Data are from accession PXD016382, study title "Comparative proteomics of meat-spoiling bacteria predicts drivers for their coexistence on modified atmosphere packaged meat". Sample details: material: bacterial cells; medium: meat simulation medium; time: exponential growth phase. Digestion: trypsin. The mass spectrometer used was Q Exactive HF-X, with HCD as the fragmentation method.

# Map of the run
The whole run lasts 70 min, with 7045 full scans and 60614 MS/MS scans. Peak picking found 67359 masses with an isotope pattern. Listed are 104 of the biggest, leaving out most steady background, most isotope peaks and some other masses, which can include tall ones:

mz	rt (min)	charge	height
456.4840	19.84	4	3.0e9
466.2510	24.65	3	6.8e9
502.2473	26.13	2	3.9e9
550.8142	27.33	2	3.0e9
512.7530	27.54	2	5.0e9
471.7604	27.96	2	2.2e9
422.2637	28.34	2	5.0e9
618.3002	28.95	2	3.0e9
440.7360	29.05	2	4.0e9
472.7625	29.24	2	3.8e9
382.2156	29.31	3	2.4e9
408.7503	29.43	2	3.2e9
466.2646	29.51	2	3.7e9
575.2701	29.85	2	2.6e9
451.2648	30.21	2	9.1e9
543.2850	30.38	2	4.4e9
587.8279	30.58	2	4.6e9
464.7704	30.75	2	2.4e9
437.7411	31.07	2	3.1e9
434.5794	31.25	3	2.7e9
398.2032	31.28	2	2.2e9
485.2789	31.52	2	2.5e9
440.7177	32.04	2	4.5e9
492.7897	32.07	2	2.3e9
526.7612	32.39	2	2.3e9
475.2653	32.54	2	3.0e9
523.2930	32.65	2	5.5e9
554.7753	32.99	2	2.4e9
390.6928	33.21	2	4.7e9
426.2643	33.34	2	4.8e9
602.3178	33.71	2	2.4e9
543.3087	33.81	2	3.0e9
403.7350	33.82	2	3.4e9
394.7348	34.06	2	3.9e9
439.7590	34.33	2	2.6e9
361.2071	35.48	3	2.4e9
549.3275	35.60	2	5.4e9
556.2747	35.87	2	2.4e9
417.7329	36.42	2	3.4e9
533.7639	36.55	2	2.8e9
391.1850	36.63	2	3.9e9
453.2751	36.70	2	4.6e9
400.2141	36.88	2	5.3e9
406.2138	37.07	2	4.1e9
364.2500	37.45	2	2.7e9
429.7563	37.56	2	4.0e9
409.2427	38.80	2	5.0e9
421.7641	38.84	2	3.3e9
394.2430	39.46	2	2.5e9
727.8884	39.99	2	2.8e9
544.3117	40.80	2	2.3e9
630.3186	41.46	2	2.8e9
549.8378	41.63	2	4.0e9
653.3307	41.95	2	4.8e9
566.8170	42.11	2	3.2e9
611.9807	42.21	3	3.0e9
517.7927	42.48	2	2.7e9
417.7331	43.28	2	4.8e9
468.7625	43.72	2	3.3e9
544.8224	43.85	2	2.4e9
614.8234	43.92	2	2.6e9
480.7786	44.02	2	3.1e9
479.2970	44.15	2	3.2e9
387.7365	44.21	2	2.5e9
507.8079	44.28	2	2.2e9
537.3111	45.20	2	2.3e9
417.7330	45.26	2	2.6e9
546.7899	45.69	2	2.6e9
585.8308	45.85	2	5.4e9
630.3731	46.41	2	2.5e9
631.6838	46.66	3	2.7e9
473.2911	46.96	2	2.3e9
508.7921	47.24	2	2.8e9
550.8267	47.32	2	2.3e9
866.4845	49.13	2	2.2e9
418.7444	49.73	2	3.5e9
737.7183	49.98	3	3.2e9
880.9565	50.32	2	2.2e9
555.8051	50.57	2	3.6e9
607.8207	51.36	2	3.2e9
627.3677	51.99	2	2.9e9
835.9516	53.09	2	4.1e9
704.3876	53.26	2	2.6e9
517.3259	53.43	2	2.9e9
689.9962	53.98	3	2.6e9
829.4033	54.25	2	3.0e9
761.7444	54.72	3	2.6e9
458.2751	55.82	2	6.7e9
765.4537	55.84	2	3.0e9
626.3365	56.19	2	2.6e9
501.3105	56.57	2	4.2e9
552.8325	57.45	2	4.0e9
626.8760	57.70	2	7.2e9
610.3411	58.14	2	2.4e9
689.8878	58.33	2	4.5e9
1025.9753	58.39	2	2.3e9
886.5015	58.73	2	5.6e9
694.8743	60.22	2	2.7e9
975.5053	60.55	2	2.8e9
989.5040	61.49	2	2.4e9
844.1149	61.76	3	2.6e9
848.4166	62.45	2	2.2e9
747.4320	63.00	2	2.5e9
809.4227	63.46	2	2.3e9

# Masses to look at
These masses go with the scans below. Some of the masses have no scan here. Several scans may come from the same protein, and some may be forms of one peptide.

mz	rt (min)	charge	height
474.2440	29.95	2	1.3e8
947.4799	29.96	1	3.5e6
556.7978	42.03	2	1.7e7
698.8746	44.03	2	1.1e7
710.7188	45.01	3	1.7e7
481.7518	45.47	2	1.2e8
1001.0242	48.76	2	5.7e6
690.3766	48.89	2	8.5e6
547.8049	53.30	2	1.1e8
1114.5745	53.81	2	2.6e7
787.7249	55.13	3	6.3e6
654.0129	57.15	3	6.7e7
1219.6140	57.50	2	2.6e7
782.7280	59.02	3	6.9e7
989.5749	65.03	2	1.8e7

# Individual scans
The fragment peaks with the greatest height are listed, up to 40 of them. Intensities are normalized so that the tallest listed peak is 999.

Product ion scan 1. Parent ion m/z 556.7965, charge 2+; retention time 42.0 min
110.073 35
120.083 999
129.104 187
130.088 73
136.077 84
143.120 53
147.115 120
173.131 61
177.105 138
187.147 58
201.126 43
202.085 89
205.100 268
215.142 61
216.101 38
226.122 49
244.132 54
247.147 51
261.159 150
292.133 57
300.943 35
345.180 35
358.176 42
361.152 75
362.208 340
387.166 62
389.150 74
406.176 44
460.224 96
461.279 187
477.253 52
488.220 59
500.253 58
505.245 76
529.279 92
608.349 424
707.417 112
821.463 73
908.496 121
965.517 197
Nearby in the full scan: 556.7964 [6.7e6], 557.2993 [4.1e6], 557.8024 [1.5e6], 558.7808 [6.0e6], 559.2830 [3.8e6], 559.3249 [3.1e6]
Fragment ions:
m/z 120.083: Imm-F
m/z 129.104: y1-H2O
m/z 130.088: y1-NH3
m/z 147.115: y1
m/z 173.131: internal-VT-CO
m/z 177.105: a2
m/z 201.126: internal-VT
m/z 202.085: internal-SN
m/z 205.100: b2
m/z 216.101: internal-TN
m/z 244.132: y2-NH3
m/z 247.147: internal-VF
m/z 261.159: y2
m/z 292.133: b3
m/z 345.180: y3-NH3
m/z 358.176: internal-GSNV
m/z 362.208: y3
m/z 389.150: b4-NH3
m/z 406.176: b4
m/z 461.279: y4
m/z 477.253: a5
m/z 488.220: b5-NH3
m/z 505.245: b5
m/z 608.349: y5
m/z 707.417: y6
m/z 821.463: y7
m/z 908.496: y8
m/z 965.517: y9
Assignment: FGSNVFVTNK
Estimated confidence: confident, 99%
Source protein: Cation-transporting ATPase (C122C_1783, A0ABM9V9F5)

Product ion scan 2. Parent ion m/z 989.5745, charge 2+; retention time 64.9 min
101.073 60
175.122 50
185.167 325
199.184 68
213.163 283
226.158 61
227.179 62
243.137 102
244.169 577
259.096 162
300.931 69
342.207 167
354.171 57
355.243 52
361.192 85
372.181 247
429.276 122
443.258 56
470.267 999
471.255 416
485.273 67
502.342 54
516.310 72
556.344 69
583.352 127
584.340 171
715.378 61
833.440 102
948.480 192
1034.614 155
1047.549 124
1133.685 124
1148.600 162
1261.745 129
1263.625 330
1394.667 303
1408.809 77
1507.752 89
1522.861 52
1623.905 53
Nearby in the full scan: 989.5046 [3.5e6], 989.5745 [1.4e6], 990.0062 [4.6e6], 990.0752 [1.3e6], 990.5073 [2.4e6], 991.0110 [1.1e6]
Fragment ions:
m/z 101.073: Imm-Q
m/z 175.122: y1
m/z 199.184: a2
m/z 227.179: b2
m/z 355.243: b3
m/z 502.342: y4
m/z 1034.614: y9
m/z 1133.685: y10
m/z 1261.745: y11
m/z 1408.809: y12
m/z 1522.861: y13
m/z 1623.905: y14
Assignment: ILQTNFQVNSFALTLLR
Estimated confidence: fairly confident, 90%
Source protein: YslB family protein (KIJ12_08885, A0A9Q3XTM6)
Probable co-eluting peptide: VIEELMDTVDSYIPEPK/2 at m/z 989.50, with b2 213.163, y2 244.169, b3 342.207, y4 470.267, b4 471.255, y5 583.352, b5 584.340, b6 715.378, y8 948.480, y9 1047.549, y10 1148.600, y11 1263.625, y12 1394.667, y13 1507.752

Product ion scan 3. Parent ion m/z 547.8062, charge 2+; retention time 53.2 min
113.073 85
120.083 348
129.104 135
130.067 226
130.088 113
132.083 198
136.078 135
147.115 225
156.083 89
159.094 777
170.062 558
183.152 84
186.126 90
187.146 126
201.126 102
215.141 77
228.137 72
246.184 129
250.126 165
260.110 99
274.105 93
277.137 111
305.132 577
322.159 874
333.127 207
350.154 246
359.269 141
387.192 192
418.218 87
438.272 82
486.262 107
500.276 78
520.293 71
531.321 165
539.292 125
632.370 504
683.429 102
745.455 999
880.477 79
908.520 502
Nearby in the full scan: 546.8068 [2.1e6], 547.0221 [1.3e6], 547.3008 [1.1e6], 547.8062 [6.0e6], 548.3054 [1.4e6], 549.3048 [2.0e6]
Fragment ions:
m/z 129.104: y1-H2O
m/z 130.088: y1-NH3
m/z 136.078: Imm-Y
m/z 147.115: y1
m/z 159.094: Imm-W
m/z 187.146: internal-LT-CO
m/z 215.141: internal-LT
m/z 246.184: y2
m/z 274.105: internal-TGD
m/z 322.159: a2
m/z 350.154: b2
m/z 359.269: y3
m/z 387.192: internal-LTGD
m/z 531.321: y5
m/z 539.292: precursor-NH3++
m/z 632.370: y6
m/z 745.455: y7
m/z 908.520: y8
Assignment: WYLTGDLVK
Estimated confidence: confident, 99%
Source protein: YslB family protein (KIJ12_08885, A0A9Q3XTM6)

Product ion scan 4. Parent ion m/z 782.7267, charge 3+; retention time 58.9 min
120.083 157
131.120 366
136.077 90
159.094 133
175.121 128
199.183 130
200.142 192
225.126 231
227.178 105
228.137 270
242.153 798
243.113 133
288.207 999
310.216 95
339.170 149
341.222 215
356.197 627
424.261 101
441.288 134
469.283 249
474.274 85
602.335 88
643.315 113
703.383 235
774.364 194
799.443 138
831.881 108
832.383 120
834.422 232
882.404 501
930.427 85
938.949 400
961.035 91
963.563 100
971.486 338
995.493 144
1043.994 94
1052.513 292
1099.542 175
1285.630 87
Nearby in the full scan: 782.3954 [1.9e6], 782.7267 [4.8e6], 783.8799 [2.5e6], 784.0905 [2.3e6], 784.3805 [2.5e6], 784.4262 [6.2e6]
Fragment ions:
m/z 120.083: Imm-F
m/z 159.094: Imm-W
m/z 175.121: y1
m/z 199.183: internal-LI-CO
m/z 200.142: internal-NL-CO
m/z 225.126: b2-NH3
m/z 227.178: internal-LI
m/z 228.137: internal-NL
m/z 242.153: b2
m/z 243.113: internal-QN
m/z 288.207: y2
m/z 339.170: b3-NH3
m/z 341.222: internal-NLI
m/z 356.197: b3
m/z 441.288: a4
m/z 469.283: b4
m/z 474.274: y4
m/z 602.335: y5
m/z 643.315: y10++
m/z 703.383: y6
m/z 774.364: y12++
m/z 831.881: y13++
m/z 832.383: y13++ isotope
m/z 834.422: y7
m/z 882.404: y14++
m/z 930.427: y15-NH3++
m/z 938.949: y15++
m/z 971.486: y8
m/z 995.493: y16++
m/z 1043.994: y17-NH3++
m/z 1052.513: y17++
m/z 1099.542: y9
m/z 1285.630: y10
Assignment: IQNLITDFDWQHMTQADLR via the M+1 peak
Estimated confidence: confident, 99%
Source protein: Adenine-specific methyltransferase (C122C_0839, A0A9Q3SZE5)

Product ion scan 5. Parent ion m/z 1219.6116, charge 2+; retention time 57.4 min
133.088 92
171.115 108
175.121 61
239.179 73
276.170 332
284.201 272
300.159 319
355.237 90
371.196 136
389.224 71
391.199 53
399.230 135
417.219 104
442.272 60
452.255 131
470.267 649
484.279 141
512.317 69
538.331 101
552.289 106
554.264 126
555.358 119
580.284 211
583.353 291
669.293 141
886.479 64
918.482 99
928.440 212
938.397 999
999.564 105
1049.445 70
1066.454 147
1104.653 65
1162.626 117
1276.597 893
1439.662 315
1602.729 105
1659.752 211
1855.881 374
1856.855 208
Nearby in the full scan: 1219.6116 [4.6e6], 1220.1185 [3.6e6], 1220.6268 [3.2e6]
Fragment ions:
m/z 171.115: b2
m/z 175.121: y1
m/z 276.170: y2
m/z 284.201: b3
m/z 300.159: internal-IAD
m/z 355.237: b4
m/z 391.199: y3
m/z 399.230: internal-VIAD
m/z 417.219: internal-PVGY
m/z 442.272: a5
m/z 452.255: b5-H2O
m/z 470.267: b5
m/z 554.264: y4
m/z 555.358: a6
m/z 580.284: internal-PVGYY
m/z 583.353: b6
m/z 669.293: y5
m/z 928.440: y16++
m/z 938.397: y8
m/z 999.564: b10
m/z 1066.454: y9
m/z 1162.626: b11
m/z 1276.597: y11
m/z 1439.662: y12
m/z 1602.729: y13
m/z 1659.752: y14
m/z 1855.881: y16
Assignment: AVIADLPVGYYPIQPGDDYDTR
Estimated confidence: confident, 99%
Source protein: Adenine-specific methyltransferase (C122C_0839, A0A9Q3SZE5)

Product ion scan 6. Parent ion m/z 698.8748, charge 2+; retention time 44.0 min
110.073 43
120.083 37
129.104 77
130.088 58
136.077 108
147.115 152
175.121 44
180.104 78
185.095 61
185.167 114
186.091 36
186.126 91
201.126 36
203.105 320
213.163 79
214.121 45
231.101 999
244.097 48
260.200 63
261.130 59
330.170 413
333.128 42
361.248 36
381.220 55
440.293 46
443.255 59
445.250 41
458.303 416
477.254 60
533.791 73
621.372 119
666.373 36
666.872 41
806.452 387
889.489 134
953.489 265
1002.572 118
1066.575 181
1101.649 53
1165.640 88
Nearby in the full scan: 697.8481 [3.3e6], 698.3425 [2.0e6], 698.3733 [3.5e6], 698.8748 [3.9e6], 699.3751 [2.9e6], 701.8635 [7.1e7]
Fragment ions:
m/z 129.104: y1-H2O
m/z 130.088: y1-NH3
m/z 136.077: Imm-Y
m/z 147.115: y1
m/z 185.167: internal-VL-CO
m/z 186.091: internal-GQ
m/z 203.105: a2
m/z 213.163: internal-VL
m/z 231.101: b2
m/z 260.200: y2
m/z 261.130: internal-LM(ox)
m/z 330.170: b3
m/z 333.128: internal-M(ox)GQ
m/z 361.248: y3
m/z 440.293: y4-H2O
m/z 443.255: b4
m/z 458.303: y4
m/z 533.791: y9++
m/z 621.372: y5
m/z 666.373: precursor-CH4SO++
m/z 666.872: precursor-CH4SO++ isotope
m/z 806.452: y7
m/z 889.489: y8-CH4SO
m/z 953.489: y8
m/z 1002.572: y9-CH4SO
m/z 1066.575: y9
m/z 1101.649: y10-CH4SO
m/z 1165.640: y10
Assignment: TEVLM(ox)GQYPTLK via the M+1 peak
Estimated confidence: confident, 99%
Source protein: Adenine-specific methyltransferase (C122C_0839, A0A9Q3SZE5)

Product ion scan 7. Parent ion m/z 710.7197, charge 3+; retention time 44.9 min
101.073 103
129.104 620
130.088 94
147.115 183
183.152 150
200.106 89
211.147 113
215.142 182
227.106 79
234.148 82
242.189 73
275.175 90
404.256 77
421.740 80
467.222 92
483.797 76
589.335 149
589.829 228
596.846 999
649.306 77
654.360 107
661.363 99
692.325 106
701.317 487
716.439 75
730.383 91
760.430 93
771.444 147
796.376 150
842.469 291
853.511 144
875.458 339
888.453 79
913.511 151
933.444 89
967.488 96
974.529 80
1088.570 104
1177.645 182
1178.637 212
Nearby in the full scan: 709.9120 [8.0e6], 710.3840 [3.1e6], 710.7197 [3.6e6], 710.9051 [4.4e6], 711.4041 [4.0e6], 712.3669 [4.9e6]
Fragment ions:
m/z 101.073: Imm-Q
m/z 129.104: y1-H2O
m/z 130.088: y1-NH3
m/z 147.115: y1
m/z 234.148: y2
m/z 404.256: y4
m/z 421.740: b8++
m/z 661.363: y6
m/z 760.430: y7
m/z 842.469: b8
m/z 875.458: y8
m/z 913.511: b9
m/z 974.529: y9
m/z 1088.570: y10
Assignment: KGIEETIAAQNVDVQEGLSK via the M+1 peak
Estimated confidence: confident, 98%
Source protein: Cation-transporting ATPase (C122C_1783, A0ABM9V9F5)

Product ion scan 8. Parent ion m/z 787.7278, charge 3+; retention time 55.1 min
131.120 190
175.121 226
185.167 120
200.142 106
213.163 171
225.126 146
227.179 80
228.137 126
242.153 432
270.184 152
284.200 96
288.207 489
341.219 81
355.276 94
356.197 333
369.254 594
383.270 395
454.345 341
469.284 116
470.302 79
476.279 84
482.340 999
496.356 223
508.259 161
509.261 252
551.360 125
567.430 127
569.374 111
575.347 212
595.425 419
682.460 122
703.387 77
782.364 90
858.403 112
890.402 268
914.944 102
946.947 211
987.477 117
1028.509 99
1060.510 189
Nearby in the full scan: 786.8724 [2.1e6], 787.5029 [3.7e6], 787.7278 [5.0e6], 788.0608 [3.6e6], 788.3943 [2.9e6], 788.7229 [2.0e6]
Fragment ions:
m/z 175.121: y1
m/z 225.126: b2-NH3
m/z 242.153: b2
m/z 288.207: y2
m/z 356.197: b3
m/z 469.284: b4
m/z 703.387: y6
m/z 782.364: y12++
m/z 858.403: y14-CH4SO++
m/z 890.402: y14++
m/z 914.944: y15-CH4SO++
m/z 946.947: y15++
m/z 987.477: y8
m/z 1028.509: y17-CH4SO++
m/z 1060.510: y17++
Assignment: IQNLITDFDWQHM(ox)TQADLR
Estimated confidence: confident, 99%
Source protein: Adenine-specific methyltransferase (C122C_0839, A0A9Q3SZE5)

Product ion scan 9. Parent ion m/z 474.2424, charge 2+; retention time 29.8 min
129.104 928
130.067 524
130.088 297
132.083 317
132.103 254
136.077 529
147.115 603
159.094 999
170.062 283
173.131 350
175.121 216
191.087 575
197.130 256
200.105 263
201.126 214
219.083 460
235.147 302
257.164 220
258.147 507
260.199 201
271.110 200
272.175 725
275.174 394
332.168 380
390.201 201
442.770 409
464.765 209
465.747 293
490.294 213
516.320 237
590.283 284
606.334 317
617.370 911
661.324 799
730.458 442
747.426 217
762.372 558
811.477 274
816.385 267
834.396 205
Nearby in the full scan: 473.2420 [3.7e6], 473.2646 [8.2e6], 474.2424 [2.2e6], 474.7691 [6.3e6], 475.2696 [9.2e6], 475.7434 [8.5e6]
Fragment ions:
m/z 132.103: y1
m/z 201.126: a2
m/z 816.385: b7
m/z 834.396: y7
Assignment: LDKEQDSI
Estimated confidence: fairly confident, 90%
Source protein: Adenine-specific methyltransferase (C122C_0839, A0A9Q3SZE5)

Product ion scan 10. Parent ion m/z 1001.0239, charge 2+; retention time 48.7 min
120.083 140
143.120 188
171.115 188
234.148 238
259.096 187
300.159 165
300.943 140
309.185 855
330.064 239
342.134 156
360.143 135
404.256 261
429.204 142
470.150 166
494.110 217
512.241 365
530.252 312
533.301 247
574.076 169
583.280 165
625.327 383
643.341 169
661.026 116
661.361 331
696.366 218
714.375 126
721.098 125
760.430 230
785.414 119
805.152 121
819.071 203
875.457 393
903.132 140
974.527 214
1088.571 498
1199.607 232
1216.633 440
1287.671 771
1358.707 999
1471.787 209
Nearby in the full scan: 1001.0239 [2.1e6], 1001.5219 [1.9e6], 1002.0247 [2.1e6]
Fragment ions:
m/z 143.120: a2
m/z 171.115: b2
m/z 234.148: y2
m/z 259.096: internal-EE
m/z 300.159: b3
m/z 342.134: internal-EET-H2O
m/z 360.143: internal-EET
m/z 404.256: y4
m/z 429.204: b4
m/z 512.241: b5-H2O
m/z 530.252: b5
m/z 533.301: y5
m/z 625.327: b6-H2O
m/z 643.341: b6
m/z 661.361: y6
m/z 696.366: b7-H2O
m/z 714.375: b7
m/z 760.430: y7
m/z 785.414: b8
m/z 875.457: y8
m/z 974.527: y9
m/z 1088.571: y10
m/z 1199.607: y11-NH3
m/z 1216.633: y11
m/z 1287.671: y12
m/z 1358.707: y13
m/z 1471.787: y14
Assignment: GIEETIAAQNVDVQEGLSK
Estimated confidence: confident, 99%
Source protein: Cation-transporting ATPase (C122C_1783, A0ABM9V9F5)

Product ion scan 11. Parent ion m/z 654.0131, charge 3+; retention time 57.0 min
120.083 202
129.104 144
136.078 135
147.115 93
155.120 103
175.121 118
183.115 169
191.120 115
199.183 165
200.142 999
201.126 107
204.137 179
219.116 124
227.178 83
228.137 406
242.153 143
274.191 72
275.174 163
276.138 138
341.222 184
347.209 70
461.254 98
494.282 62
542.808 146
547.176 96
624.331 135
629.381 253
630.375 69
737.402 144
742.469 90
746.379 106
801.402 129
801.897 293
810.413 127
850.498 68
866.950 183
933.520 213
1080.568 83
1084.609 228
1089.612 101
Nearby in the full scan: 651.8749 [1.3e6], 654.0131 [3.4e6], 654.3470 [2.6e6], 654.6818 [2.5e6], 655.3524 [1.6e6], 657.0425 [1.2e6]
Fragment ions:
m/z 129.104: y1-H2O
m/z 136.078: Imm-Y
m/z 147.115: y1
m/z 199.183: internal-LL-CO
m/z 200.142: a2
m/z 204.137: y2
m/z 227.178: internal-LL
m/z 228.137: b2
m/z 242.153: internal-LQ
m/z 275.174: y3
m/z 341.222: b3
m/z 461.254: y4
m/z 494.282: y8++
m/z 542.808: y9++
m/z 624.331: y5
m/z 737.402: y6
m/z 746.379: y12++
m/z 801.402: y13-H2O++
m/z 801.897: y13-NH3++
m/z 810.413: y13++
m/z 850.498: y7
m/z 866.950: y14++
m/z 1084.609: y9
Assignment: NLLQEDYPHILYWAGK
Estimated confidence: confident, 99%
Source protein: YslB family protein (KIJ12_08885, A0A9Q3XTM6)

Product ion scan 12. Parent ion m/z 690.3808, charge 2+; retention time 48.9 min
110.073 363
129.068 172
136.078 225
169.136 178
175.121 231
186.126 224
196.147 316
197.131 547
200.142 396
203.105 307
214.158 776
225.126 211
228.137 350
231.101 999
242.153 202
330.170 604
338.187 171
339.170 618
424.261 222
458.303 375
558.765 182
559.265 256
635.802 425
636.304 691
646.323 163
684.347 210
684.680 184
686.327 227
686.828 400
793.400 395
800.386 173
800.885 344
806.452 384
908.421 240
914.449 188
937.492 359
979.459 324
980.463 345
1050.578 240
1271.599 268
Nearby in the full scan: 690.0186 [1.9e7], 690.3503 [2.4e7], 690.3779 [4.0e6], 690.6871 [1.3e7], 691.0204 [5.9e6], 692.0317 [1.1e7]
Fragment ions:
m/z 136.078: Imm-Y
m/z 203.105: a2
m/z 231.101: b2
m/z 330.170: b3
m/z 458.303: y4
m/z 806.452: y7
m/z 937.492: y8
m/z 1050.578: y9
Assignment: TEVLMGQYPTLK
Estimated confidence: fairly confident, 90%
Source protein: Adenine-specific methyltransferase (C122C_0839, A0A9Q3SZE5)

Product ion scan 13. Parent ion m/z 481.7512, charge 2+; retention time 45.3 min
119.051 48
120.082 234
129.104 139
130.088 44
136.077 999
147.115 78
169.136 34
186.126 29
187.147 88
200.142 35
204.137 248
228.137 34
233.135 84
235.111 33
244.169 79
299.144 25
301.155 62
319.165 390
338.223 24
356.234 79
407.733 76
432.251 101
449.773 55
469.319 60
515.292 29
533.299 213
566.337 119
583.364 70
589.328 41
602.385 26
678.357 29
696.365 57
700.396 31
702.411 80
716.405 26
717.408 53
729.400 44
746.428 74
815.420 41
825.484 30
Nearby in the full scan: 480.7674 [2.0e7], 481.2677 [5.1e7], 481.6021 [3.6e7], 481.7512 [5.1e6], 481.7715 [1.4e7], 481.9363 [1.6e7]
Fragment ions:
m/z 120.082: Imm-F
m/z 130.088: y1-NH3
m/z 147.115: y1
m/z 235.111: a2
m/z 244.169: y2
m/z 700.396: y6
m/z 815.420: y7
Assignment: FDDIDLPK
Estimated confidence: fairly confident, 90%
Source protein: YslB family protein (KIJ12_08885, A0A9Q3XTM6)

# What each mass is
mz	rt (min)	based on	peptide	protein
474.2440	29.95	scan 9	LDKEQDSI	Adenine-specific methyltransferase (A0A9Q3SZE5)
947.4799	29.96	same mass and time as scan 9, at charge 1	LDKEQDSI	Adenine-specific methyltransferase (A0A9Q3SZE5)
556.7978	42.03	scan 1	FGSNVFVTNK	Cation-transporting ATPase (A0ABM9V9F5)
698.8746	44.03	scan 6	TEVLM(ox)GQYPTLK via the M+1 peak	Adenine-specific methyltransferase (A0A9Q3SZE5)
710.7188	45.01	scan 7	KGIEETIAAQNVDVQEGLSK via the M+1 peak	Cation-transporting ATPase (A0ABM9V9F5)
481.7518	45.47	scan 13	FDDIDLPK	YslB family protein (A0A9Q3XTM6)
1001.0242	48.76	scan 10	GIEETIAAQNVDVQEGLSK	Cation-transporting ATPase (A0ABM9V9F5)
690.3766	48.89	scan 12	TEVLMGQYPTLK	Adenine-specific methyltransferase (A0A9Q3SZE5)
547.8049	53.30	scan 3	WYLTGDLVK	YslB family protein (A0A9Q3XTM6)
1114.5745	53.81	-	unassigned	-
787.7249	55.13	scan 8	IQNLITDFDWQHM(ox)TQADLR	Adenine-specific methyltransferase (A0A9Q3SZE5)
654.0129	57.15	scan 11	NLLQEDYPHILYWAGK	YslB family protein (A0A9Q3XTM6)
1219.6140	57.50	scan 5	AVIADLPVGYYPIQPGDDYDTR	Adenine-specific methyltransferase (A0A9Q3SZE5)
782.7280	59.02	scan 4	IQNLITDFDWQHMTQADLR via the M+1 peak	Adenine-specific methyltransferase (A0A9Q3SZE5)
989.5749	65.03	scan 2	ILQTNFQVNSFALTLLR	YslB family protein (A0A9Q3XTM6)

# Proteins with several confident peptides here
- Scans 1, 7 and 10: 3 peptides of Cation-transporting ATPase (C122C_1783, A0ABM9V9F5). These scans cover residues 6-25 and 35-44 of its 879 residues.
- Scans 2, 3, 11 and 13: 4 peptides of YslB family protein (KIJ12_08885, A0A9Q3XTM6). These scans cover residues 9-25, 31-46, 84-92 and 199-206 of its 239 residues.
- Scans 4, 5, 6, 8, 9 and 12: 4 peptides of Adenine-specific methyltransferase (C122C_0839, A0A9Q3SZE5). These scans cover residues 59-77, 194-215, 300-311 and 329-336 of its 336 residues.